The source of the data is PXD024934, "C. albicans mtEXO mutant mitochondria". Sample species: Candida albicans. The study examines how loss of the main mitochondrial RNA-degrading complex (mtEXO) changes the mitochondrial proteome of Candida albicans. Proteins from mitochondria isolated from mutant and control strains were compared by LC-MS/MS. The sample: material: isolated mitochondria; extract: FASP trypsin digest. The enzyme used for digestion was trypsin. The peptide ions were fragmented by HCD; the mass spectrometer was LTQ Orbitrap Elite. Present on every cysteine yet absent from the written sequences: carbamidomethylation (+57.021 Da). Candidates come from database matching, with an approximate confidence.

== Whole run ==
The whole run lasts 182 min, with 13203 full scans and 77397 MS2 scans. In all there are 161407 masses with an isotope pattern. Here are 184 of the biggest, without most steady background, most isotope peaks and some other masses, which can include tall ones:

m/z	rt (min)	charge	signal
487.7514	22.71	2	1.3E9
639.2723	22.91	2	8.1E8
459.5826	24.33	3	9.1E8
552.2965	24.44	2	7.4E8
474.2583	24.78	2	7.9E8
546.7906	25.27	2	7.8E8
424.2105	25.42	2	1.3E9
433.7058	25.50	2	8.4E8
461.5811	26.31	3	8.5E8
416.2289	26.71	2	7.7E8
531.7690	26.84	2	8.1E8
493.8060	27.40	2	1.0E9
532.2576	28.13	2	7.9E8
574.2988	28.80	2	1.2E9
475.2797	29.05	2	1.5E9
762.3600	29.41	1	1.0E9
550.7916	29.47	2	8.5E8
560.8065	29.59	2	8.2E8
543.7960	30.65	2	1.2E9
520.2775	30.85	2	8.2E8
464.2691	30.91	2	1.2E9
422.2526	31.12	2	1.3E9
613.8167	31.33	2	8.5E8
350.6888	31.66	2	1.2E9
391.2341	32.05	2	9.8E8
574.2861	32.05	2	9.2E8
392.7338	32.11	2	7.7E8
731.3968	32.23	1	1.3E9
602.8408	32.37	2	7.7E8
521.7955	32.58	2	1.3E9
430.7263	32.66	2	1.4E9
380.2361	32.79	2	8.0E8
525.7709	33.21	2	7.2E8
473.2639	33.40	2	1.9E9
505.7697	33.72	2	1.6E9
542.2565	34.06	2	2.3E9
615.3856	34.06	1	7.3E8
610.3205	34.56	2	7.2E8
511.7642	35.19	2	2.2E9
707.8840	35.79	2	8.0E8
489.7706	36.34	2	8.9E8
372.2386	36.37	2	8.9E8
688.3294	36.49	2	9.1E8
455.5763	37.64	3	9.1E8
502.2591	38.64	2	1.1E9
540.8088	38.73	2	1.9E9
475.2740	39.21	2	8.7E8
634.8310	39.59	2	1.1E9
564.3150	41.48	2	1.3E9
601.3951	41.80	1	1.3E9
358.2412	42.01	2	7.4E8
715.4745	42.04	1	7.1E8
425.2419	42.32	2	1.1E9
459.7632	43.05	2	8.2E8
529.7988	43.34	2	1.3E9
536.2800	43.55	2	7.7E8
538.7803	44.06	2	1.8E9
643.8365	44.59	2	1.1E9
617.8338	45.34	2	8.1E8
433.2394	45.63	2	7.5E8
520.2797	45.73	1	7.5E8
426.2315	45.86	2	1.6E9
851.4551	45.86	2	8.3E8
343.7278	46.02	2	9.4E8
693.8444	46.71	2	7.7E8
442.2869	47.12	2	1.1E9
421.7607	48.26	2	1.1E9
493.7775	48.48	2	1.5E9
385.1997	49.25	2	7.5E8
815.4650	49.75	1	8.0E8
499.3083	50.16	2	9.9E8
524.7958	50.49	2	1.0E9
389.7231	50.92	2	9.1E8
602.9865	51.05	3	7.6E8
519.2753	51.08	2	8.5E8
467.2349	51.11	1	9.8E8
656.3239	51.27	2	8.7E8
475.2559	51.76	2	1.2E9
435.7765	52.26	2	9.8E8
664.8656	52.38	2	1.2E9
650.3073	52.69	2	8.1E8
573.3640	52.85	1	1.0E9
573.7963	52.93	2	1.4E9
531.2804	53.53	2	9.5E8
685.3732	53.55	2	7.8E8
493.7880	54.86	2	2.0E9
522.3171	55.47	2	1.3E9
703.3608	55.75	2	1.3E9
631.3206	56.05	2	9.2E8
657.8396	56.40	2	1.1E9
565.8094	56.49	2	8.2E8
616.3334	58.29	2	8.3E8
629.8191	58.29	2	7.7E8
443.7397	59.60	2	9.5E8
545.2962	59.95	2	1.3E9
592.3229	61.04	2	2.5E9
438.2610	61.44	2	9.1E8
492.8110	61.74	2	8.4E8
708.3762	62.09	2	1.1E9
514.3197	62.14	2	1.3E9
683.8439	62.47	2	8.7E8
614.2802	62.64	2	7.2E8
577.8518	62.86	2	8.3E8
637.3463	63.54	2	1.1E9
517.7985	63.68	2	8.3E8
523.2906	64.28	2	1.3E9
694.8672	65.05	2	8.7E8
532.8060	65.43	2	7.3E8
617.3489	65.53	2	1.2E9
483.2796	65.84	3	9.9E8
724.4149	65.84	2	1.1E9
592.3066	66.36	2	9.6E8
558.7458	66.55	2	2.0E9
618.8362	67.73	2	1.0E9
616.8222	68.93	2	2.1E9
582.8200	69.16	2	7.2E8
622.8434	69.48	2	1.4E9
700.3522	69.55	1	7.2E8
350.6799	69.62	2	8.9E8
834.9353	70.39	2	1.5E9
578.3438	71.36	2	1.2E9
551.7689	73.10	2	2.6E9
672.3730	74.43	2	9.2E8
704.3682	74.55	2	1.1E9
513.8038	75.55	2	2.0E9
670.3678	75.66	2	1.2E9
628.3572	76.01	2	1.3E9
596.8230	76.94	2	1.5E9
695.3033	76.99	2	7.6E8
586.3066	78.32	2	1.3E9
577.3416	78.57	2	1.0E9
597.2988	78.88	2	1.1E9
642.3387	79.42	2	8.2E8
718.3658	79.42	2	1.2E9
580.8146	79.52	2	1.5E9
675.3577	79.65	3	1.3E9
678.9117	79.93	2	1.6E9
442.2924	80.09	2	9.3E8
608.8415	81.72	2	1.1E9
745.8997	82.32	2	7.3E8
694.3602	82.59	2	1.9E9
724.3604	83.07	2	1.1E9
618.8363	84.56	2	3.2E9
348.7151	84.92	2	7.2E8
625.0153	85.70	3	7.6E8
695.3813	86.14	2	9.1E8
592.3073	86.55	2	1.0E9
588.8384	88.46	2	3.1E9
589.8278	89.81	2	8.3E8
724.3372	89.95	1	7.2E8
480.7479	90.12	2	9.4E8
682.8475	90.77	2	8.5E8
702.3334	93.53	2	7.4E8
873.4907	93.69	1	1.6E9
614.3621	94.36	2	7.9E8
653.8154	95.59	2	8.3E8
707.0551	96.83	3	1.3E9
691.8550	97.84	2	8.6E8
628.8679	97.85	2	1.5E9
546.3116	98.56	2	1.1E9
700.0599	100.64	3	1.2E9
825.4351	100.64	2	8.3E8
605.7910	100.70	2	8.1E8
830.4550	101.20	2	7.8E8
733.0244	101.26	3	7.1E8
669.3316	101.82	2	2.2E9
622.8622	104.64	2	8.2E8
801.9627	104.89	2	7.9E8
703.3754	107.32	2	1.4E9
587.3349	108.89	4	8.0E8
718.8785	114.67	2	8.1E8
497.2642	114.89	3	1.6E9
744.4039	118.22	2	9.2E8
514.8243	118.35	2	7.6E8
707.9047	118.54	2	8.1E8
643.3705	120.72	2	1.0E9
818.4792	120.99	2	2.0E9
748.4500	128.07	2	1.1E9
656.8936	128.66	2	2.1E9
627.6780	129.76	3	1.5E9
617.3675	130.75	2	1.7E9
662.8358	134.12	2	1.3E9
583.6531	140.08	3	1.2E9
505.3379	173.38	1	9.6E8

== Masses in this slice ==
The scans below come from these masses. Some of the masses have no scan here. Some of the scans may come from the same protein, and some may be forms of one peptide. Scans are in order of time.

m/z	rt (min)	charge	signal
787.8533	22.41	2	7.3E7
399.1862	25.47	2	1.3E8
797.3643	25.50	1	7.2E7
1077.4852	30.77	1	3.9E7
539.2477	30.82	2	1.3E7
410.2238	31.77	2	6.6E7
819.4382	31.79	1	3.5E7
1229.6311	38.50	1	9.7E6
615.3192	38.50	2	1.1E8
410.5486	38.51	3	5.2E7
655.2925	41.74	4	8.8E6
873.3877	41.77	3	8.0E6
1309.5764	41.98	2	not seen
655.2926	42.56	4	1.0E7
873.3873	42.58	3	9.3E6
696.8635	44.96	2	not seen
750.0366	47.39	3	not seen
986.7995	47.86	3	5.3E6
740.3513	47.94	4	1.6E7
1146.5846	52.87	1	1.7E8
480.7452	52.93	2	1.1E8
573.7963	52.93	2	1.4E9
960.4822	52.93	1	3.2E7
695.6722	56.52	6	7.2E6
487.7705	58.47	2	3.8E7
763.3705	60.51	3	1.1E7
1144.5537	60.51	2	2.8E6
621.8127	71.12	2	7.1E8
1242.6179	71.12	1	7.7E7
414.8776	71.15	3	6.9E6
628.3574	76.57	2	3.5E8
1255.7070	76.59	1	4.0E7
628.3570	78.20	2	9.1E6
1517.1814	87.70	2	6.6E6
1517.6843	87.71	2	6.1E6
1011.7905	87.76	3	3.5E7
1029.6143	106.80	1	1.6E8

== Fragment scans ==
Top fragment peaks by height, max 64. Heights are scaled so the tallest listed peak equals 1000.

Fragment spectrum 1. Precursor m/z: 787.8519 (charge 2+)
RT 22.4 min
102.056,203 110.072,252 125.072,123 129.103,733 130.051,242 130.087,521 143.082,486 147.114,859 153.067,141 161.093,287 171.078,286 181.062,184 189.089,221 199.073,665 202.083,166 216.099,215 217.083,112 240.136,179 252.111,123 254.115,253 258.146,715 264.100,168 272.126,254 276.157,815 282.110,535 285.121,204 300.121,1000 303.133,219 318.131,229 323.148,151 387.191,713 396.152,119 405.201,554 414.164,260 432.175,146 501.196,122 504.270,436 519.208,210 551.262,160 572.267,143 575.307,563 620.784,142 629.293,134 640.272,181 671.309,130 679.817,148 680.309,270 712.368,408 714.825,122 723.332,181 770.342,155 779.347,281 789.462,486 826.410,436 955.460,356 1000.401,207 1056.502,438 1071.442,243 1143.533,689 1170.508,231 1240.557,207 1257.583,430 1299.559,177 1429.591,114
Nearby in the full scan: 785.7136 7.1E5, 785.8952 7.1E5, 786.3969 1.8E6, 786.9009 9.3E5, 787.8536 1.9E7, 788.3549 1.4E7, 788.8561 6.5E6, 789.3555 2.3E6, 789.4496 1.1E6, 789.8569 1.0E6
Peaks accounted for: {"102.056": "a1", "110.072": "Imm-H", "129.103": "y1-H2O", "130.051": "b1", "130.087": "y1-NH3", "147.114": "y1", "189.089": "a2", "199.073": "b2-H2O", "202.083": "int. NS", "216.099": "int. TN", "217.083": "b2", "252.111": "int. NH", "258.146": "y2-H2O", "276.157": "y2", "285.121": "int. STN-H2O", "300.121": "b3-H2O", "303.133": "int. STN", "318.131": "b3", "323.148": "int. NHA", "387.191": "y3-H2O", "405.201": "y3", "414.164": "b4-H2O", "432.175": "b4", "501.196": "b5-H2O", "504.270": "y4", "519.208": "b5", "572.267": "y10(2+)", "575.307": "y5", "620.784": "y11-NH3(2+)", "629.293": "y11(2+)", "671.309": "y12-NH3(2+)", "679.817": "y12(2+)", "712.368": "y6", "714.825": "y13-NH3(2+)", "723.332": "y13(2+)", "779.347": "precursor-NH3(2+)", "826.410": "y7", "955.460": "y8", "1000.401": "b9", "1056.502": "y9", "1071.442": "b10", "1143.533": "y10", "1170.508": "b11", "1240.557": "y11-NH3", "1257.583": "y11", "1299.559": "b12"}
Rank 1: [Acetyl]-SSTNSTENHAVEEK [secure]
From: a variant or close relative of Hexose transporter (HGT6, Q5AD47)

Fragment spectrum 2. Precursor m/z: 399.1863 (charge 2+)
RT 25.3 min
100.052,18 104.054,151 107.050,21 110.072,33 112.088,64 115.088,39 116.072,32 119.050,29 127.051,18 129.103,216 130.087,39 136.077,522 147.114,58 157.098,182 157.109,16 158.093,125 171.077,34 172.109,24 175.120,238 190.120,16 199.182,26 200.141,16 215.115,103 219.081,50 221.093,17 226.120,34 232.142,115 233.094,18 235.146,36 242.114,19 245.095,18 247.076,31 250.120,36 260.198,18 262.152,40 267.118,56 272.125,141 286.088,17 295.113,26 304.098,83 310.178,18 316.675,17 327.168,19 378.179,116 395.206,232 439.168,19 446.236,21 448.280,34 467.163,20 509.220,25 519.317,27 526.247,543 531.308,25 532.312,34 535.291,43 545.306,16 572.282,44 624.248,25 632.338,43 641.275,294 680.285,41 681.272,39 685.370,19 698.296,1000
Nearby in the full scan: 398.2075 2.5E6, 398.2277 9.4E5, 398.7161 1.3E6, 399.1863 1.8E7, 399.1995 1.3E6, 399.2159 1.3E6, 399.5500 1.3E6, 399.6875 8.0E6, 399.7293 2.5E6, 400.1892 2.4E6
Peaks accounted for: {"104.054": "Imm-M", "112.088": "Imm-R-NH3", "129.103": "a2", "136.077": "Imm-Y", "157.098": "b2", "157.109": "y1-H2O", "158.093": "y1-NH3", "175.120": "y1", "215.115": "y2-NH3", "219.081": "int. DM-CO", "221.093": "int. YG", "232.142": "y2", "247.076": "int. DM", "267.118": "int. MY-CO", "272.125": "b3", "295.113": "int. MY", "304.098": "int. GDM", "378.179": "y3-NH3", "395.206": "y3", "467.163": "int. GDMY", "509.220": "y4-NH3", "526.247": "y4", "624.248": "y5-NH3", "641.275": "y5", "680.285": "y6-H2O", "681.272": "y6-NH3", "698.296": "y6"}
Rank 1: VGDMYGR [probable]
From: Hexose transporter (HGT6, Q5AD47)

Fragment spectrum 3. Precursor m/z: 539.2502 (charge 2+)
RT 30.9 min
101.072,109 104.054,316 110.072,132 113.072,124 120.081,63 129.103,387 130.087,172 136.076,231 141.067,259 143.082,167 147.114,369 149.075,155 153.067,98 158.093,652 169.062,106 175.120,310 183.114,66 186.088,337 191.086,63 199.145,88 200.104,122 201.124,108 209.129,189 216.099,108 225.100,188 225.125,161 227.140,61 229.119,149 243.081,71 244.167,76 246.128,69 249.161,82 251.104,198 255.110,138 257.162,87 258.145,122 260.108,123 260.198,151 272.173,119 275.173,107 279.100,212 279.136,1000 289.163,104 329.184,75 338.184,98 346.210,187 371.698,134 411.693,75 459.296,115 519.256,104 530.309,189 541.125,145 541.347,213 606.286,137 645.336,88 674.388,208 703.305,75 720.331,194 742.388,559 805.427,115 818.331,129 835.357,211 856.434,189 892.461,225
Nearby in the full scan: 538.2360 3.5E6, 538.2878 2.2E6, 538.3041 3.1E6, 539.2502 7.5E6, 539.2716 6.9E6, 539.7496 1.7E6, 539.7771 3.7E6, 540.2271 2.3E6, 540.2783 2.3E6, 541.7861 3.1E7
Peaks accounted for: {"158.093": "y1-NH3", "175.120": "y1", "225.125": "b2-H2O", "289.163": "y2", "519.256": "y4", "606.286": "y5", "703.305": "y6-NH3", "720.331": "y6", "818.331": "y7-NH3", "835.357": "y7"}
Rank 1: [Acetyl]-SLDNSTENR [probable]
From: Hexose transporter (HGT6, Q5AD47)
Likely interfering peptide: NASMSQLAQK (2+, m/z 539.27): y1 147.114, b2 186.088, y2 275.173, y3 346.210, y4 459.296, y6 674.388, y7 805.427, y8 892.461

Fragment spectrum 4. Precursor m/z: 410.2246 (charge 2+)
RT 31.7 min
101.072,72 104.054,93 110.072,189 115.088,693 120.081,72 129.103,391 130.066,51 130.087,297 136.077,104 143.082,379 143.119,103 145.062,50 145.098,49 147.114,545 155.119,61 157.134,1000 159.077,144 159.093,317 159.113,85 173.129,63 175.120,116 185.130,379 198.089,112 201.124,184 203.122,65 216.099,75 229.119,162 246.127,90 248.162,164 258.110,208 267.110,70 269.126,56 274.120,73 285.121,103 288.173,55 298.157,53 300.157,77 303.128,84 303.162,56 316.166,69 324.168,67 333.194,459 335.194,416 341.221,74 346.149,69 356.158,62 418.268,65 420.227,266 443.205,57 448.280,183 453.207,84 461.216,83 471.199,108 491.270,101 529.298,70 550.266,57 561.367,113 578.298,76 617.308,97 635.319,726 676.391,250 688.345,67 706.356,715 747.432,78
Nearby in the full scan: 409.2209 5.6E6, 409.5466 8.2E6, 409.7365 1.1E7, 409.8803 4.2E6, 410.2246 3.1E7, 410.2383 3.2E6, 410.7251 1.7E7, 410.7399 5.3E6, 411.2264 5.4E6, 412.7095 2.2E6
Peaks accounted for: {"129.103": "y1-H2O", "130.087": "y1-NH3", "145.062": "int. GS", "147.114": "y1", "157.134": "a2", "159.077": "int. SA", "159.093": "Imm-W", "185.130": "b2", "198.089": "int. AGS-H2O", "216.099": "int. AGS", "246.127": "int. SW-CO", "274.120": "int. SW", "316.166": "y2-NH3", "333.194": "y2", "420.227": "y3", "578.298": "y5", "617.308": "y6-H2O", "635.319": "y6", "688.345": "y7-H2O", "706.356": "y7"}
Rank 1: LAGSASWK [secure]
From: a variant or close relative of Hexose transporter (HGT6, Q5AD47)
Likely interfering peptide: AADLISTK (2+, m/z 409.74): b2 143.082, y2 248.162, b3 258.110, y3 335.194, y4 448.280, y5 561.367, y6 676.391, y7 747.432

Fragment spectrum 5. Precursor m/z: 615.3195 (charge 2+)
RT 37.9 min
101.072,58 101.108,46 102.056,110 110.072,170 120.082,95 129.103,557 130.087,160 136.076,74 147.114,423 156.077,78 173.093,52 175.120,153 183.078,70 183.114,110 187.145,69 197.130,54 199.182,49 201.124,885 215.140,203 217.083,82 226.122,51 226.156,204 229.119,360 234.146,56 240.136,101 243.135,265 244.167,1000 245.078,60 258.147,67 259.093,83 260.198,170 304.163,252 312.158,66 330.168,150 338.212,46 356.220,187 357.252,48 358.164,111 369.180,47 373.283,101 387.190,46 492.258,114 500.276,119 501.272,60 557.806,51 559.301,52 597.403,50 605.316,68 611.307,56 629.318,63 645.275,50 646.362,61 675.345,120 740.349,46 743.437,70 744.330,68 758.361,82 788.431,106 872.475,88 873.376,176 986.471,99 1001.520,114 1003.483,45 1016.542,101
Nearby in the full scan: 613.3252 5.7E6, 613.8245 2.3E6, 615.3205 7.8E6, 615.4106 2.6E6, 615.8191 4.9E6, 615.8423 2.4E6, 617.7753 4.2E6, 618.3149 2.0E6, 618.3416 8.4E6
Peaks accounted for: {"101.108": "Imm-K", "102.056": "Imm-E", "129.103": "y1-H2O", "130.087": "y1-NH3", "147.114": "y1", "201.124": "a2", "215.140": "int. LE-CO", "226.156": "y2-H2O", "229.119": "b2", "240.136": "int. EK-H2O", "243.135": "int. LE", "244.167": "y2", "258.147": "int. EK", "259.093": "int. EE", "330.168": "a3", "357.252": "y3", "358.164": "b3", "369.180": "int. EEK-H2O", "387.190": "int. EEK", "492.258": "y8-H2O(2+)", "500.276": "int. LEEK", "557.806": "y9(2+)", "743.437": "y6", "872.475": "y7", "986.471": "b8", "1001.520": "y8"}
Rank 1: DLEEKEEIPK [secure]
From: Hexose transporter (HGT6, Q5AD47)

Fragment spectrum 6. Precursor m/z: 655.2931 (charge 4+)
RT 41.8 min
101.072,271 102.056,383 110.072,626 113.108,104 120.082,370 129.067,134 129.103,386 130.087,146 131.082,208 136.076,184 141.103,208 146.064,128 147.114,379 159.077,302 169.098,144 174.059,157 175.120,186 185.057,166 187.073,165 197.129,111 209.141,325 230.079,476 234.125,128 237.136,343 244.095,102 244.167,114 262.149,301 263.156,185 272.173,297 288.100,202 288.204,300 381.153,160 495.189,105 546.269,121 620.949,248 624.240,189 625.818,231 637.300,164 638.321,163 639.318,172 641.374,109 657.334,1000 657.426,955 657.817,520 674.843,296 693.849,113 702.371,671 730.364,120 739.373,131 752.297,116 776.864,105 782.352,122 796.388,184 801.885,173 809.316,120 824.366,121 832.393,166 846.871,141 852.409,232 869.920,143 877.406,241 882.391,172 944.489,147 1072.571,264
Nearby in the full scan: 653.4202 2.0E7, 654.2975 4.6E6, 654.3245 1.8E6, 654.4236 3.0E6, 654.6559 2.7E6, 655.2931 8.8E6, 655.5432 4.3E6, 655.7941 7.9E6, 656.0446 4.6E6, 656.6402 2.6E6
Peaks accounted for: {"101.072": "Imm-Q", "102.056": "Imm-E", "110.072": "Imm-H", "129.103": "y1-H2O", "130.087": "y1-NH3", "147.114": "y1", "244.095": "b2", "381.153": "b3", "495.189": "b4", "624.240": "b5", "702.371": "y6", "752.297": "b6", "776.864": "y13(2+)", "809.316": "b7", "832.393": "y14-NH3(2+)"}
Rank 1: NEHNEQGEQNENNEHIPTLEDK [probable]
From: Hexose transporter (HGT6, Q5AD47)

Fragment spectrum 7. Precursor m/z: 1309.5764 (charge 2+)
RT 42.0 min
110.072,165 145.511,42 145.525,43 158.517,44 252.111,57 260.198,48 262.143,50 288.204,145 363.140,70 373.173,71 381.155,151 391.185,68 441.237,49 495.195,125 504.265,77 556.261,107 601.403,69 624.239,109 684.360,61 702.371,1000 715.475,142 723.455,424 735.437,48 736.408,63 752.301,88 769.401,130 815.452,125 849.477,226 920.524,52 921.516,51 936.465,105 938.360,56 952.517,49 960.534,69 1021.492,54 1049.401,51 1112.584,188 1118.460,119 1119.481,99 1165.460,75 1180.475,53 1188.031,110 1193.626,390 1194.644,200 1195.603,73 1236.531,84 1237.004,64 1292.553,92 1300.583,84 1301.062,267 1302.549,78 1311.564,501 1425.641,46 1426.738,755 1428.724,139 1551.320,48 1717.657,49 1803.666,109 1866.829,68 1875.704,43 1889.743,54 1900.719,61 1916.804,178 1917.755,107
The same neutral mass as scan 6, at another charge and at about the same time. Recurring here: scan 6's b3, b4, b5, b6 and y6.
Peaks accounted for: {"110.072": "Imm-H", "252.111": "int. HN", "262.143": "y2", "363.140": "b3-H2O", "373.173": "y3-H2O", "381.155": "b3", "391.185": "y3", "441.237": "int. PTLE", "495.195": "b4", "504.265": "y4", "556.261": "int. PTLED", "624.239": "b5", "684.360": "y6-H2O", "702.371": "y6", "752.301": "b6", "815.452": "y7", "938.360": "b8", "952.517": "y8", "1049.401": "b9-NH3", "1119.481": "y19(2+)", "1180.475": "b10", "1188.031": "y20(2+)", "1195.603": "y10", "1236.531": "b21(2+)", "1300.583": "precursor-H2O(2+)", "1301.062": "precursor-NH3(2+)", "1803.666": "b15", "1866.829": "y16", "1916.804": "b16"}
Rank 1: NEHNEQGEQNENNEHIPTLEDK [secure]
From: Hexose transporter (HGT6, Q5AD47)

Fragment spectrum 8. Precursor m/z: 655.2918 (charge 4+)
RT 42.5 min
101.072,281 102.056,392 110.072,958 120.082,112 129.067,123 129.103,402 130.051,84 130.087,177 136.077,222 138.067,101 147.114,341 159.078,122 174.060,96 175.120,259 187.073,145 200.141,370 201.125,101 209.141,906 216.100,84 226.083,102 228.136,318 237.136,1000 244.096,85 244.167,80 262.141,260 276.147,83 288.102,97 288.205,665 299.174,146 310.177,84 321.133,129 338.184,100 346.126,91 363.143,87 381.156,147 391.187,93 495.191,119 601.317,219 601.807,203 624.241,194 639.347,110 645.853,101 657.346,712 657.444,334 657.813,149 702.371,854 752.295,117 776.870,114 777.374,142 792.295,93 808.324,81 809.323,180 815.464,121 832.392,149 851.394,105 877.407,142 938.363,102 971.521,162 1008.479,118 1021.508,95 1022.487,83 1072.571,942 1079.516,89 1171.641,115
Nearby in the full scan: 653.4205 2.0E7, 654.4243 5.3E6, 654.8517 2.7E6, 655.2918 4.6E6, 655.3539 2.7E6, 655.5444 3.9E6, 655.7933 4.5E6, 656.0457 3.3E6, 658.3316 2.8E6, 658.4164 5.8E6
Same neutral mass as scan 7, in a different charge state. Recurring here: scan 7's b4, b5, b6, b8, y2, y3, y6 and y7.
Peaks accounted for: {"101.072": "Imm-Q", "102.056": "Imm-E", "110.072": "Imm-H", "129.103": "y1-H2O", "130.087": "y1-NH3", "147.114": "y1", "216.100": "a2", "226.083": "b2-H2O", "244.096": "b2", "262.141": "y2", "363.143": "b3-H2O", "381.156": "b3", "391.187": "y3", "495.191": "b4", "624.241": "b5", "702.371": "y6", "752.295": "b6", "776.870": "y13(2+)", "777.374": "y13(2+) 13C", "792.295": "b7-NH3", "809.323": "b7", "815.464": "y7", "832.392": "y14-NH3(2+)", "938.363": "b8"}
Rank 1: NEHNEQGEQNENNEHIPTLEDK [secure]
From: Hexose transporter (HGT6, Q5AD47)

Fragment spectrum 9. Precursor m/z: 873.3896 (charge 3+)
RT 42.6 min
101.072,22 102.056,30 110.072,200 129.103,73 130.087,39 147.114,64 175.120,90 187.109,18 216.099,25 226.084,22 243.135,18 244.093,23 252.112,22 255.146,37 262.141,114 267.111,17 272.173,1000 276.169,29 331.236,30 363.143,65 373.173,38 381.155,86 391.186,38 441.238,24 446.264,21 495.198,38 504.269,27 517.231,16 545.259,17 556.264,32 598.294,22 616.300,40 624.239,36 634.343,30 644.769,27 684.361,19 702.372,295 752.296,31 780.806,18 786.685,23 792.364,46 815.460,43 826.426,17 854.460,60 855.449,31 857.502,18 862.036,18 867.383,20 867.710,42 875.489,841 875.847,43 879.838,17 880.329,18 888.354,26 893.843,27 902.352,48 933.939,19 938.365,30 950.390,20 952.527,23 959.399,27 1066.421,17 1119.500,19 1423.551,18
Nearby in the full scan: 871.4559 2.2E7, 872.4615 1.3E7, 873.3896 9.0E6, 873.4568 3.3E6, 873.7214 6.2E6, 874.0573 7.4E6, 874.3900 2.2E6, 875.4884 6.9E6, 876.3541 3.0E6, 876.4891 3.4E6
Same neutral mass as scan 6, in a different charge state. Shared peaks include scan 6's b2, b3, b4, b5, b6, y1 and y6.
Peaks accounted for: {"101.072": "Imm-Q", "102.056": "Imm-E", "110.072": "Imm-H", "129.103": "y1-H2O", "130.087": "y1-NH3", "147.114": "y1", "216.099": "a2", "226.084": "b2-H2O", "244.093": "b2", "262.141": "y2", "363.143": "b3-H2O", "373.173": "y3-H2O", "381.155": "b3", "391.186": "y3", "441.238": "int. PTLE", "495.198": "b4", "504.269": "y4", "556.264": "int. PTLED", "598.294": "y10(2+)", "624.239": "b5", "684.361": "y6-H2O", "702.372": "y6", "752.296": "b6", "792.364": "y20(3+)", "815.460": "y7", "867.383": "precursor-H2O(3+)", "867.710": "precursor-NH3(3+)", "893.843": "b15-NH3(2+)", "902.352": "b15(2+)", "933.939": "y16(2+)", "938.365": "b8", "950.390": "b16-NH3(2+)", "952.527": "y8", "1066.421": "b9", "1119.500": "y19(2+)", "1423.551": "b12"}
Rank 1: NEHNEQGEQNENNEHIPTLEDK [secure]
From: Hexose transporter (HGT6, Q5AD47)

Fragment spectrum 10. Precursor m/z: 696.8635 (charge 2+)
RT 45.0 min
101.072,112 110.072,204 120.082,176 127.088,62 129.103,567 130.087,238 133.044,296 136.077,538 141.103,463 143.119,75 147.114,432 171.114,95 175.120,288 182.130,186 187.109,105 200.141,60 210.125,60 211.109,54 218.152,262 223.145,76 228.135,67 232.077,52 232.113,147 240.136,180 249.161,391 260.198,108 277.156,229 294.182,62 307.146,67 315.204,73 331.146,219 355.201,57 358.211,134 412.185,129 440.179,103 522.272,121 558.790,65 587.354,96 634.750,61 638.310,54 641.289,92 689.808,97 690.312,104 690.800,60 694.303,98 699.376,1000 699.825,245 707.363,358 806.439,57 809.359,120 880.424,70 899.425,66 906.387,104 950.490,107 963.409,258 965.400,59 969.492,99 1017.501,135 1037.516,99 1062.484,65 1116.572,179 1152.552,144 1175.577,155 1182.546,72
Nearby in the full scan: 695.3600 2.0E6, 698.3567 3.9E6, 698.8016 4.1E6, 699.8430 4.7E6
Peaks accounted for: {"129.103": "y1-H2O", "130.087": "y1-NH3", "136.077": "Imm-Y", "147.114": "y1", "200.141": "y2-H2O", "218.152": "y2", "249.161": "a2", "277.156": "b2", "358.211": "b3-H2O", "558.790": "y10(2+)", "1017.501": "y9", "1116.572": "y10", "1175.577": "b10"}
Rank 1: YLVGNDRIEDAK [probable]
From: a variant or close relative of Hexose transporter (HGT6, Q5AD47)

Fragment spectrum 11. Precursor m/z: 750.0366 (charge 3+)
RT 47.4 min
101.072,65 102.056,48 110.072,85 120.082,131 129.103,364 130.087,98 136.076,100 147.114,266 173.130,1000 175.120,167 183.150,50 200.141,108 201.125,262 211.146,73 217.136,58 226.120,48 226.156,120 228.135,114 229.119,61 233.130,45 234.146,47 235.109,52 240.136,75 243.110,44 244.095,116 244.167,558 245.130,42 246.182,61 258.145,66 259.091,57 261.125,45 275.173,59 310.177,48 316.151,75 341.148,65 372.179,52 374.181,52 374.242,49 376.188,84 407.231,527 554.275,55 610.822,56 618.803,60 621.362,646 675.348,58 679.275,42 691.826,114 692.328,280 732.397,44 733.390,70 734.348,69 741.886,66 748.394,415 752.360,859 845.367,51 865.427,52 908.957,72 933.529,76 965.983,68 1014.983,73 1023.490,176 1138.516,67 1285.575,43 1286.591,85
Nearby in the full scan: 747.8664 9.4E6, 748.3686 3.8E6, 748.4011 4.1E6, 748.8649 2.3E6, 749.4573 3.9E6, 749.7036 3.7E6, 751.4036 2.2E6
Peaks accounted for: {"102.056": "Imm-E", "129.103": "y1-H2O", "130.087": "y1-NH3", "147.114": "y1", "173.130": "a2", "201.125": "b2", "226.156": "y2-H2O", "244.167": "y2", "316.151": "b3", "372.179": "int. LEE", "741.886": "y12-NH3(2+)", "908.957": "y15(2+)", "965.983": "y16(2+)", "1014.983": "y17-NH3(2+)", "1023.490": "y17(2+)"}
Rank 1: SLDNSTENRDLEEKEEIPK isolated at M+2 [probable]
From: Hexose transporter (HGT6, Q5AD47)

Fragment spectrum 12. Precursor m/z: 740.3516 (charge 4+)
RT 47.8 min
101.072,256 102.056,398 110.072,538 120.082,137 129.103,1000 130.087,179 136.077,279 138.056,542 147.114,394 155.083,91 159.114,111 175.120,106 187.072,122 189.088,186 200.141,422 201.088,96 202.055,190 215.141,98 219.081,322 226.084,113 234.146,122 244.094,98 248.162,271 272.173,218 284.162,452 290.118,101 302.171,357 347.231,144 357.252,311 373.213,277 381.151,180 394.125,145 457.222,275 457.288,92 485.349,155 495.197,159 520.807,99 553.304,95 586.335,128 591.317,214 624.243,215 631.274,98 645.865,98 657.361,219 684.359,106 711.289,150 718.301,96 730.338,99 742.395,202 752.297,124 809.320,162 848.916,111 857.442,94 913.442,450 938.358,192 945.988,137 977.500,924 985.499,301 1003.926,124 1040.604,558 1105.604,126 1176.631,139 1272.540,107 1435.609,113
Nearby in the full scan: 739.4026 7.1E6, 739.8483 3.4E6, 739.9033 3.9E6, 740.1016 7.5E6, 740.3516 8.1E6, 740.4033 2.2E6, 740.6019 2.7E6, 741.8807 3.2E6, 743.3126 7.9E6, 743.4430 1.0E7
Peaks accounted for: {"101.072": "Imm-Q", "102.056": "Imm-E", "110.072": "Imm-H", "129.103": "y1-H2O", "130.087": "y1-NH3", "147.114": "y1", "226.084": "b2-H2O", "244.094": "b2", "357.252": "y3", "381.151": "b3", "485.349": "y4", "495.197": "b4", "520.807": "y9(2+)", "624.243": "b5", "684.359": "int. PTLEDK", "752.297": "b6", "809.320": "b7", "938.358": "b8", "945.988": "y16(2+)", "1040.604": "y9"}
Rank 1: NEHNEQGEQNENNEHIPTLEDKPLK isolated at M+2 [probable]
From: Hexose transporter (HGT6, Q5AD47)

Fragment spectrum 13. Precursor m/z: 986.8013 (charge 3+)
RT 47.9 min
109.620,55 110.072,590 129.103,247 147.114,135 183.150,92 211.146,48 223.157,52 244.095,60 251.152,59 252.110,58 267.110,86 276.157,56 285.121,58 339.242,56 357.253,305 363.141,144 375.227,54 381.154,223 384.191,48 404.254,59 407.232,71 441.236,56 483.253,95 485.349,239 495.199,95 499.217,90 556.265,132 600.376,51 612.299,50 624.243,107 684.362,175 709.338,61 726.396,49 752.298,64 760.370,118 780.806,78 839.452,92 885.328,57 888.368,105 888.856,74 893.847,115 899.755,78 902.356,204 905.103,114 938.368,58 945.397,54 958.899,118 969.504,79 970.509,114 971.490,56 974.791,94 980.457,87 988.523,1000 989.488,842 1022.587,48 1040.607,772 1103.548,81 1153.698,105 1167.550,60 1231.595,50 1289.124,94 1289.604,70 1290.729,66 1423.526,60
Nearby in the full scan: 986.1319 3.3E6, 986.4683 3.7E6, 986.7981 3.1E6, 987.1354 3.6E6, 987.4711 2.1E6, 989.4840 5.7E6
Peaks accounted for: {"110.072": "Imm-H", "129.103": "y1-H2O", "147.114": "y1", "183.150": "int. IP-CO", "211.146": "int. IP", "223.157": "int. HI-CO", "244.095": "b2", "251.152": "int. HI", "252.110": "int. HN", "267.110": "int. EH", "339.242": "y3-H2O", "357.253": "y3", "363.141": "b3-H2O", "381.154": "b3", "441.236": "int. PTLE", "485.349": "y4", "495.199": "b4", "556.265": "int. PTLED", "600.376": "y5", "624.243": "b5", "684.362": "int. PTLEDK", "752.298": "b6", "893.847": "b15-NH3(2+)", "902.356": "b15(2+)", "905.103": "y23(3+)", "938.368": "b8", "958.899": "b16(2+)", "980.457": "precursor-NH3(3+)", "1040.607": "y9", "1153.698": "y10", "1231.595": "y21(2+)"}
Rank 1: NEHNEQGEQNENNEHIPTLEDKPLK isolated at M+2 [secure]
From: Hexose transporter (HGT6, Q5AD47)

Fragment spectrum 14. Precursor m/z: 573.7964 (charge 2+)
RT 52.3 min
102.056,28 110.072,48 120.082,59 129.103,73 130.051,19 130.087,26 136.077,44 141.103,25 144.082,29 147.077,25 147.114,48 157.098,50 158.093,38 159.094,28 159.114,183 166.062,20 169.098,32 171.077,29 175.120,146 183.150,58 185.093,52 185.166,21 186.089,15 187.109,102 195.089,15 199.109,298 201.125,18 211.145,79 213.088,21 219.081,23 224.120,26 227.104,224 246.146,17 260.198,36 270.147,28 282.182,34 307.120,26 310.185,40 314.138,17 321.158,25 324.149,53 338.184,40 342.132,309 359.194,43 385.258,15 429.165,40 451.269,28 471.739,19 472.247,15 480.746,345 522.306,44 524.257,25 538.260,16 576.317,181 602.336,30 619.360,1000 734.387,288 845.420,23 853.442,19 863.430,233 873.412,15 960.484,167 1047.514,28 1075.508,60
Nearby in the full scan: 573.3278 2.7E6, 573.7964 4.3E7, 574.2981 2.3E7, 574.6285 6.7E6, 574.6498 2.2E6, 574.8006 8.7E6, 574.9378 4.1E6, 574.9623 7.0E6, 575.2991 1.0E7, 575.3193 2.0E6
Peaks accounted for: {"102.056": "Imm-E", "136.077": "Imm-Y", "157.098": "int. SP-CO", "158.093": "y1-NH3", "159.114": "a2", "169.098": "b2-H2O", "175.120": "y1", "185.093": "int. SP", "187.109": "b2", "199.109": "int. PE-CO", "213.088": "int. DP", "227.104": "int. PE", "282.182": "int. PAL", "310.185": "y5(2+)", "314.138": "int. SPE", "321.158": "y2-NH3", "338.184": "y2", "342.132": "int. PED", "429.165": "int. SPED", "451.269": "y3", "471.739": "y8-H2O(2+)", "480.746": "y8(2+)", "522.306": "y4", "524.257": "y9(2+)", "602.336": "y5-NH3", "619.360": "y5", "734.387": "y6", "845.420": "y7-H2O", "863.430": "y7", "960.484": "y8", "1047.514": "y9"}
Rank 1: VSPEDPALYR [secure]
From: Hexose transporter (HGT6, Q5AD47)

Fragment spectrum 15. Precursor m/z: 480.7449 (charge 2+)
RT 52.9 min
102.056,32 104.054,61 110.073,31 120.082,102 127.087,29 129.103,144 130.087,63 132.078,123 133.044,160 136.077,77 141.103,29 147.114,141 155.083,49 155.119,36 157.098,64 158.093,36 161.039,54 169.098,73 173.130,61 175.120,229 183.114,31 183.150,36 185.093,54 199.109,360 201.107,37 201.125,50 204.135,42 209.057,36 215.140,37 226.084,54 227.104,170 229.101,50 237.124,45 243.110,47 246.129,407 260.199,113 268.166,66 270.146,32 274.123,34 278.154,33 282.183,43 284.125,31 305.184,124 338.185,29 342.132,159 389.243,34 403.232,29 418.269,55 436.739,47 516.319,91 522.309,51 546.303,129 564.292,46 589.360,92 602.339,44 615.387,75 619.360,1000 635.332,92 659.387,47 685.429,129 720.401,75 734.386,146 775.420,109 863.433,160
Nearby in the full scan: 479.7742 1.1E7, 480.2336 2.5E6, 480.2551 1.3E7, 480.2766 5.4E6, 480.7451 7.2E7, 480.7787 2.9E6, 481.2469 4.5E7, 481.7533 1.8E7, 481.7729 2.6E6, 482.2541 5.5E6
Relative to scan 14, this peptide measures about 186.10 Da lighter. The two peak together, so the shorter may have broken off the longer in the ion source. Shared peaks include that scan's y1, y2, y4, y5, y6 and y7.
Peaks accounted for: {"102.056": "Imm-E", "136.077": "Imm-Y", "158.093": "y1-NH3", "175.120": "y1", "199.109": "a2", "227.104": "b2", "282.183": "int. PAL", "284.125": "int. DPA", "338.185": "y2", "342.132": "b3", "522.309": "y4", "602.339": "y5-NH3", "619.360": "y5", "734.386": "y6", "863.433": "y7"}
Rank 1: PEDPALYR [secure]
From: Hexose transporter (HGT6, Q5AD47)

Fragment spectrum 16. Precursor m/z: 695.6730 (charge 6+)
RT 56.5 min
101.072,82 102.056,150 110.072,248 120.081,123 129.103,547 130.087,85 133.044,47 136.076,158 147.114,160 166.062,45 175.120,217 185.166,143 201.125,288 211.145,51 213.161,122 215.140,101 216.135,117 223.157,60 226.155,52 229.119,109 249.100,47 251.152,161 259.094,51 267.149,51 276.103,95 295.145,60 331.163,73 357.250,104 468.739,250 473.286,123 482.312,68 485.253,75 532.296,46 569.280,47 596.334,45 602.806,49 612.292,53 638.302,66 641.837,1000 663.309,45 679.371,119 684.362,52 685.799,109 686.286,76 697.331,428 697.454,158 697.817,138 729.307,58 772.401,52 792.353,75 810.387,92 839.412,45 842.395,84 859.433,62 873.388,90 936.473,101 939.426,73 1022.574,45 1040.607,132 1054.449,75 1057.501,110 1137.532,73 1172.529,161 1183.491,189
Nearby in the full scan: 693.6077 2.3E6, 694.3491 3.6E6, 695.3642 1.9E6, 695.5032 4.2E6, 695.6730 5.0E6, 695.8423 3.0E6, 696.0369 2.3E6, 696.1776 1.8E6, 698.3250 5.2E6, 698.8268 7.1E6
Peaks accounted for: {"101.072": "Imm-Q", "102.056": "Imm-E", "110.072": "Imm-H", "129.103": "y1-H2O", "130.087": "y1-NH3", "147.114": "y1", "201.125": "a2", "229.119": "b2", "357.250": "y3", "569.280": "b14(3+)", "612.292": "b15(3+)", "859.433": "y22(3+)", "873.388": "b7", "1022.574": "y9-H2O", "1040.607": "y9"}
Rank 1: DLEEKEEIPKNEHNEQGEQNENNEHIPTLEDKPLK isolated at M+2 [uncertain]
From: Hexose transporter (HGT6, Q5AD47), if the peptide is right

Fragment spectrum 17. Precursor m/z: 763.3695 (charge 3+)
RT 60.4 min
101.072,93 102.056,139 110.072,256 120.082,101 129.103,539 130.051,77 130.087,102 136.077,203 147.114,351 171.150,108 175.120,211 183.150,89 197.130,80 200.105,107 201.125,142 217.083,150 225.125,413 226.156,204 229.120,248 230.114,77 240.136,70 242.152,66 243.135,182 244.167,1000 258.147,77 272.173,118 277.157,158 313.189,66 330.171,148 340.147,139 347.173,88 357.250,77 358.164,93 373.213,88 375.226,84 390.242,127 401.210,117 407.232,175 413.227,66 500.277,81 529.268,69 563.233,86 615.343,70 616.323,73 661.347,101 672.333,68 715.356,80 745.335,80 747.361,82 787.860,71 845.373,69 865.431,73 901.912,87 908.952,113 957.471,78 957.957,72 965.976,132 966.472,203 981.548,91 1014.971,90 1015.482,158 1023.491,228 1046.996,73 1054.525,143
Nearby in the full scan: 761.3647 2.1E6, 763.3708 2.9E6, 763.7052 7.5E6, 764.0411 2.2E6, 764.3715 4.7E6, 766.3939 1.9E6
Against scan 5, the neutral mass is about 1058.46 Da heavier. Shared peaks include scan 5's y1, y2 and y3.
Peaks accounted for: {"102.056": "a1", "129.103": "y1-H2O", "130.051": "b1", "130.087": "y1-NH3", "147.114": "y1", "225.125": "b2-H2O", "226.156": "y2-H2O", "243.135": "b2", "244.167": "y2", "330.171": "a3", "340.147": "b3-H2O", "357.250": "y3", "358.164": "b3", "500.277": "int. LEEK", "615.343": "y5", "865.431": "y14(2+)", "901.912": "b15(2+)", "908.952": "y15(2+)", "957.471": "y16-NH3(2+)", "965.976": "y16(2+)", "966.472": "y16(2+) 13C", "1014.971": "y17-NH3(2+)", "1023.491": "y17(2+)"}
Rank 1: [Acetyl]-SLDNSTENRDLEEKEEIPK [secure]
From: Hexose transporter (HGT6, Q5AD47)

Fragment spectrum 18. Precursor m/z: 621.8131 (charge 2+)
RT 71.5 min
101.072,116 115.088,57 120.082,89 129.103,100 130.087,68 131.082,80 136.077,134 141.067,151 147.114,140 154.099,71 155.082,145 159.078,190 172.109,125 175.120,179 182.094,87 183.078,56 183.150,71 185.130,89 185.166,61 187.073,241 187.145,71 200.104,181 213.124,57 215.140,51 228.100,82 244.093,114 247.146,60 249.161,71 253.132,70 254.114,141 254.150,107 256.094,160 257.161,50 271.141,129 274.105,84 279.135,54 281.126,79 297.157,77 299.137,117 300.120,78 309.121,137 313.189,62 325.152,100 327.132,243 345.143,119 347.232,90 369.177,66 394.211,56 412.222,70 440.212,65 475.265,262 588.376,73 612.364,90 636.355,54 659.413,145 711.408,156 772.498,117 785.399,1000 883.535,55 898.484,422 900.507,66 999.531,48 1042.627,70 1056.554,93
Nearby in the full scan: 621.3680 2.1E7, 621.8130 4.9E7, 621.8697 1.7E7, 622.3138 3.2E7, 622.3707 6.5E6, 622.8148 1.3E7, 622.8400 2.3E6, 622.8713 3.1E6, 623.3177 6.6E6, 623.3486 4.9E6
Peaks accounted for: {"120.082": "Imm-F", "136.077": "Imm-Y", "159.078": "a2", "175.120": "y1", "187.073": "b2", "187.145": "int. TL-CO", "215.140": "int. TL", "244.093": "b3", "256.094": "int. DGT-H2O", "257.161": "y2-NH3", "274.105": "int. DGT", "327.132": "b4-H2O", "345.143": "b4", "440.212": "b5-H2O", "475.265": "y4", "785.399": "y6", "898.484": "y7", "999.531": "y8", "1056.554": "y9"}
Rank 1: ADGTLYFSNVR [secure]
From: Hexose transporter (HGT6, Q5AD47)

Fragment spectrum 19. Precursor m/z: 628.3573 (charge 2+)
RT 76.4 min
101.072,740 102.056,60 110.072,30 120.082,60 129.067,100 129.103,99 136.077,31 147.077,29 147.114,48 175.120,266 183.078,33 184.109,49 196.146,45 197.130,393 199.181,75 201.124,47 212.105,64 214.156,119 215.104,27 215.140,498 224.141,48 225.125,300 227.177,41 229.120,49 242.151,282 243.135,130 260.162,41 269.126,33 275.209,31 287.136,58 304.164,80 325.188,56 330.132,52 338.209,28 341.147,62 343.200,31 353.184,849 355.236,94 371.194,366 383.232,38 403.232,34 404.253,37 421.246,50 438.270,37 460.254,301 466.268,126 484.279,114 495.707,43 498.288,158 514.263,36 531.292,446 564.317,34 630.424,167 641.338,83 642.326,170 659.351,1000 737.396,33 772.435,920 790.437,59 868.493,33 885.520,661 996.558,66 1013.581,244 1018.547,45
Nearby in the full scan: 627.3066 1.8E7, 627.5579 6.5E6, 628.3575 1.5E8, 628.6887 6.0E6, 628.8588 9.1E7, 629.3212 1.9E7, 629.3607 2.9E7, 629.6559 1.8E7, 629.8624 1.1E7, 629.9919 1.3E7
Peaks accounted for: {"101.072": "Imm-Q", "102.056": "a1", "129.067": "int. AG", "175.120": "y1", "199.181": "int. LI-CO", "201.124": "int. VE-CO", "214.156": "int. LQ-CO", "215.140": "a2", "225.125": "b2-H2O", "227.177": "int. LI", "229.120": "int. VE", "242.151": "int. LQ", "243.135": "b2", "287.136": "y2-NH3", "304.164": "y2", "343.200": "a3", "353.184": "b3-H2O", "355.236": "int. LQL", "371.194": "b3", "403.232": "y3", "460.254": "y4", "466.268": "b4-H2O", "484.279": "b4", "498.288": "y9-H2O(2+)", "514.263": "y5-NH3", "531.292": "y5", "641.338": "y6-H2O", "642.326": "y6-NH3", "659.351": "y6", "772.435": "y7", "868.493": "y8-NH3", "885.520": "y8", "996.558": "y9-NH3", "1013.581": "y9"}
Rank 1: ELQLIQAGVER [secure]
From: Hexose transporter (HGT6, Q5AD47)

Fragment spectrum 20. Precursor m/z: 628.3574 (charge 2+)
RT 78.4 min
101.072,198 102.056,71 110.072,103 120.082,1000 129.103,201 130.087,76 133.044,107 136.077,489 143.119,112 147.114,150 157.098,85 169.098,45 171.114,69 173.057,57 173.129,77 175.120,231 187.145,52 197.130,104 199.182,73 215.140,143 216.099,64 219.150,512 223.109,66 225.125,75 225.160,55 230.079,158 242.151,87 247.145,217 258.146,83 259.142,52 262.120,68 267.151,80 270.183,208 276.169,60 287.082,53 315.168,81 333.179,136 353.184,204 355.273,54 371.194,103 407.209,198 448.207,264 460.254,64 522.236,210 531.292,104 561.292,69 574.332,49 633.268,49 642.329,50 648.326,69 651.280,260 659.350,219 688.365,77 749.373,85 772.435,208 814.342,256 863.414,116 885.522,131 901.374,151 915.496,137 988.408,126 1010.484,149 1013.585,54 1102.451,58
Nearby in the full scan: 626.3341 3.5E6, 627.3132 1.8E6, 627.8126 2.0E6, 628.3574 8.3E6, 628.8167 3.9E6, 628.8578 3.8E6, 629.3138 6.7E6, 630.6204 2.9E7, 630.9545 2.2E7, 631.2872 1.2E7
Same precursor as scan 19, but 2 min later. The peaks in common include scan 19's b3, y1, y4, y5, y6, y7, y8 and y9.
Peaks accounted for: {"101.072": "Imm-Q", "102.056": "a1", "175.120": "y1", "215.140": "a2", "225.125": "b2-H2O", "353.184": "b3-H2O", "371.194": "b3", "460.254": "y4", "531.292": "y5", "642.329": "y6-NH3", "659.350": "y6", "772.435": "y7", "885.522": "y8", "1013.585": "y9"}
Rank 1: ELQLIQAGVER [secure]
From: Hexose transporter (HGT6, Q5AD47)

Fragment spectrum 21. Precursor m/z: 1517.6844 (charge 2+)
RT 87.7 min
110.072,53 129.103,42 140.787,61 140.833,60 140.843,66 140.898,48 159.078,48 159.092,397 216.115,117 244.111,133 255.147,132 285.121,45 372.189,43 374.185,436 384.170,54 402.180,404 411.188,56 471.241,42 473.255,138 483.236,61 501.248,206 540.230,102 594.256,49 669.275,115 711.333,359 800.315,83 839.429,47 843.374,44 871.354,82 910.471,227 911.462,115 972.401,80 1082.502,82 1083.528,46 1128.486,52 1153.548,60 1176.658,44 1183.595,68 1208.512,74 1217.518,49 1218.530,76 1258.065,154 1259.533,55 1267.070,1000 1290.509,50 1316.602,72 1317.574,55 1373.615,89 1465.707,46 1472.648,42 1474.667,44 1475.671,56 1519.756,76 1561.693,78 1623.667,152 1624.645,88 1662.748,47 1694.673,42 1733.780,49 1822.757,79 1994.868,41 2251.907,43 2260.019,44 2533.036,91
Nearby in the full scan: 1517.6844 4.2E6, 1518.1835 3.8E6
Peaks accounted for: {"110.072": "Imm-H", "159.078": "b2", "159.092": "Imm-W", "216.115": "int. GW-CO", "244.111": "int. GW", "255.147": "y2", "372.189": "int. GDAK", "374.185": "a4", "384.170": "b4-H2O", "402.180": "b4", "411.188": "int. PPSE", "473.255": "a5", "483.236": "b5-H2O", "501.248": "b5", "540.230": "int. PPSEE", "594.256": "int. PTEEH", "669.275": "int. PPSEEE", "711.333": "y6", "839.429": "y7", "910.471": "y8", "1082.502": "y10", "1153.548": "y11", "1218.530": "y23(2+)", "1258.065": "y24-H2O(2+)", "1267.070": "y24(2+)", "1316.602": "y12", "1373.615": "y13", "1472.648": "b14", "1474.667": "y14", "1475.671": "y14 13C", "1561.693": "y15", "1662.748": "y16", "1733.780": "y17"}
Rank 1: SAGWVPPSEEEMATSTGYAGDAKPTEEHV isolated at M+1 [secure]
From: a variant or close relative of Hexose transporter (HGT6, Q5AD47)

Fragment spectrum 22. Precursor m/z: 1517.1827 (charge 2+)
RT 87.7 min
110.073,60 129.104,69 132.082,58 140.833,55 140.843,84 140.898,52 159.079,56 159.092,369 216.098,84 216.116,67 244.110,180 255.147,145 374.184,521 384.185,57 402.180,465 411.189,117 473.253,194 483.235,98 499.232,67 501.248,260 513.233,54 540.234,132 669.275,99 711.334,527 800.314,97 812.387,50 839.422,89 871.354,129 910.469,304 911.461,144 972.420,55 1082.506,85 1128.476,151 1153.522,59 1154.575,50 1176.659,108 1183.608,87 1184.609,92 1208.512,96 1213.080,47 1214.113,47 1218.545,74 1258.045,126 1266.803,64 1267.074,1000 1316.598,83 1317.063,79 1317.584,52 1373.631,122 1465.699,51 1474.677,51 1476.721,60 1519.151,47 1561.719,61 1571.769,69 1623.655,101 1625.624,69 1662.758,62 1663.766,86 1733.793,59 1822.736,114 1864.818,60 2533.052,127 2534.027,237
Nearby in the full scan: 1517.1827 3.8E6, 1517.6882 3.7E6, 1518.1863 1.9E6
Peaks accounted for: {"110.073": "Imm-H", "159.079": "b2", "159.092": "Imm-W", "216.098": "b3", "216.116": "int. GW-CO", "244.110": "int. GW", "255.147": "y2", "374.184": "a4", "384.185": "y3", "402.180": "b4", "411.189": "int. PPSE", "473.253": "a5", "483.235": "b5-H2O", "501.248": "b5", "513.233": "y4", "540.234": "int. PPSEE", "669.275": "int. PPSEEE", "711.334": "y6", "839.422": "y7", "910.469": "y8", "1082.506": "y10", "1153.522": "b23-NH3(2+)", "1218.545": "y23(2+)", "1258.045": "y24-H2O(2+)", "1267.074": "y24(2+)", "1316.598": "y12", "1317.063": "b26-NH3(2+)", "1373.631": "y13", "1474.677": "y14", "1561.719": "y15", "1662.758": "y16", "1663.766": "y16 13C", "1733.793": "y17", "1864.818": "y18"}
Rank 1: SAGWVPPSEEEMATSTGYAGDAKPTEEHV [secure]
From: a variant or close relative of Hexose transporter (HGT6, Q5AD47)

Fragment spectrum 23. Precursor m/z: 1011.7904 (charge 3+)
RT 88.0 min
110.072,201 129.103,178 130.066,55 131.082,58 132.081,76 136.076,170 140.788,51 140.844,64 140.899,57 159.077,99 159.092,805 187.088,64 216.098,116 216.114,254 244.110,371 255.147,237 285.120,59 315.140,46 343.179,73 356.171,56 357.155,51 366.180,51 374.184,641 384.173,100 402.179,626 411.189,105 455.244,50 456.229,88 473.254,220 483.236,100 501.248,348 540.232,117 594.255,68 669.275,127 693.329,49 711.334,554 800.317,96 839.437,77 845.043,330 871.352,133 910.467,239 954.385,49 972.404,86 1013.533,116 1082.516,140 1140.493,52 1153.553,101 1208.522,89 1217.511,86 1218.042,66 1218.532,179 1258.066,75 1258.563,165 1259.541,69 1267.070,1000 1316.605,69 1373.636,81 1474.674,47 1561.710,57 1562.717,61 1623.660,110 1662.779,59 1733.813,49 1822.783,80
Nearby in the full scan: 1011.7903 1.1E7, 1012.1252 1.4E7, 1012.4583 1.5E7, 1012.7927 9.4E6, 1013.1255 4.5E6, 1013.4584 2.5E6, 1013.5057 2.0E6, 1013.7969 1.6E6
Same neutral mass as scan 22, at another charge and at about the same time. The peaks in common include that scan's y12, y13, y14, y15, y16, y17, y23(2+) and y24(2+).
Peaks accounted for: {"110.072": "Imm-H", "131.082": "a2", "136.076": "Imm-Y", "159.077": "b2", "159.092": "Imm-W", "216.098": "b3", "216.114": "int. GW-CO", "244.110": "int. GW", "255.147": "y2", "343.179": "int. GWV", "356.171": "y6(2+)", "366.180": "y3-H2O", "374.184": "a4", "384.173": "b4-H2O", "402.179": "b4", "411.189": "int. PPSE", "473.254": "a5", "483.236": "b5-H2O", "501.248": "b5", "540.232": "int. PPSEE", "594.255": "int. PTEEH", "669.275": "int. PPSEEE", "693.329": "y6-H2O", "711.334": "y6", "839.437": "y7", "910.467": "y8", "1082.516": "y10", "1153.553": "y11", "1218.532": "y23(2+)", "1258.066": "y24-H2O(2+)", "1258.563": "y24-NH3(2+)", "1267.070": "y24(2+)", "1316.605": "y12", "1373.636": "y13", "1474.674": "y14", "1561.710": "y15", "1562.717": "y15 13C", "1662.779": "y16", "1733.813": "y17"}
Rank 1: SAGWVPPSEEEMATSTGYAGDAKPTEEHV [secure]
From: a variant or close relative of Hexose transporter (HGT6, Q5AD47)

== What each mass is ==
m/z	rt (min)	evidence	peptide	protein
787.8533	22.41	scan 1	[Acetyl]-SSTNSTENHAVEEK	a variant or close relative of HGT6
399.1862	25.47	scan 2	VGDMYGR	HGT6
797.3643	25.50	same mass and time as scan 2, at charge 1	VGDMYGR	HGT6
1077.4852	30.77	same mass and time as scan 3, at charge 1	[Acetyl]-SLDNSTENR	HGT6
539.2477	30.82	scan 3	[Acetyl]-SLDNSTENR	HGT6
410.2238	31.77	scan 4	LAGSASWK	a variant or close relative of HGT6
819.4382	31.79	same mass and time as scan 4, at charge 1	LAGSASWK	a variant or close relative of HGT6
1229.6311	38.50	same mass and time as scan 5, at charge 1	DLEEKEEIPK	HGT6
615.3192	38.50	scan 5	DLEEKEEIPK	HGT6
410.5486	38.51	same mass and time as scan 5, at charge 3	DLEEKEEIPK	HGT6
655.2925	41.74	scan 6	NEHNEQGEQNENNEHIPTLEDK	HGT6
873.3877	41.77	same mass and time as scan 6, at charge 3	NEHNEQGEQNENNEHIPTLEDK	HGT6
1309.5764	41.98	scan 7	NEHNEQGEQNENNEHIPTLEDK	HGT6
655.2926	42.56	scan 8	NEHNEQGEQNENNEHIPTLEDK	HGT6
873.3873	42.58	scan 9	NEHNEQGEQNENNEHIPTLEDK	HGT6
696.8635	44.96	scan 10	YLVGNDRIEDAK	a variant or close relative of HGT6
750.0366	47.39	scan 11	SLDNSTENRDLEEKEEIPK isolated at M+2	HGT6
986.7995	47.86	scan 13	NEHNEQGEQNENNEHIPTLEDKPLK isolated at M+2	HGT6
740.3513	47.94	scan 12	NEHNEQGEQNENNEHIPTLEDKPLK isolated at M+2	HGT6
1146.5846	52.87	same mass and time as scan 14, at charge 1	VSPEDPALYR	HGT6
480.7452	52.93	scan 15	PEDPALYR	HGT6
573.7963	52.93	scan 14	VSPEDPALYR	HGT6
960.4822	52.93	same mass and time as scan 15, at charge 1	PEDPALYR	HGT6
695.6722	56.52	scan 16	DLEEKEEIPKNEHNEQGEQNENNEHIPTLEDKPLK isolated at M+2 (only a guess)	HGT6, if the peptide is right
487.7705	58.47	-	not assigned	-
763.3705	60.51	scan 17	[Acetyl]-SLDNSTENRDLEEKEEIPK	HGT6
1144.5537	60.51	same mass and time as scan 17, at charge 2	[Acetyl]-SLDNSTENRDLEEKEEIPK	HGT6
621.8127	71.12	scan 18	ADGTLYFSNVR	HGT6
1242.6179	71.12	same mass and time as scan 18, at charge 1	ADGTLYFSNVR	HGT6
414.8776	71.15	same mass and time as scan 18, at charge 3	ADGTLYFSNVR	HGT6
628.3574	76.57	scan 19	ELQLIQAGVER	HGT6
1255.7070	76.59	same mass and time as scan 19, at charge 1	ELQLIQAGVER	HGT6
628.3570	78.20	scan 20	ELQLIQAGVER	HGT6
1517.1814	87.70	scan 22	SAGWVPPSEEEMATSTGYAGDAKPTEEHV	a variant or close relative of HGT6
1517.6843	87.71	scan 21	SAGWVPPSEEEMATSTGYAGDAKPTEEHV isolated at M+1	a variant or close relative of HGT6
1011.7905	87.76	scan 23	SAGWVPPSEEEMATSTGYAGDAKPTEEHV	a variant or close relative of HGT6
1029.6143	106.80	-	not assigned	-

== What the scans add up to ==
- Scans 1, 2, 3, 4, 5, 6, 7, 8, 9, 10, 11, 12, 13, 14, 15, 17, 18, 19, 20, 21, 22 and 23: 14 peptides of Hexose transporter (HGT6, Q5AD47) or of its close relatives. Scan 16 may belong here too.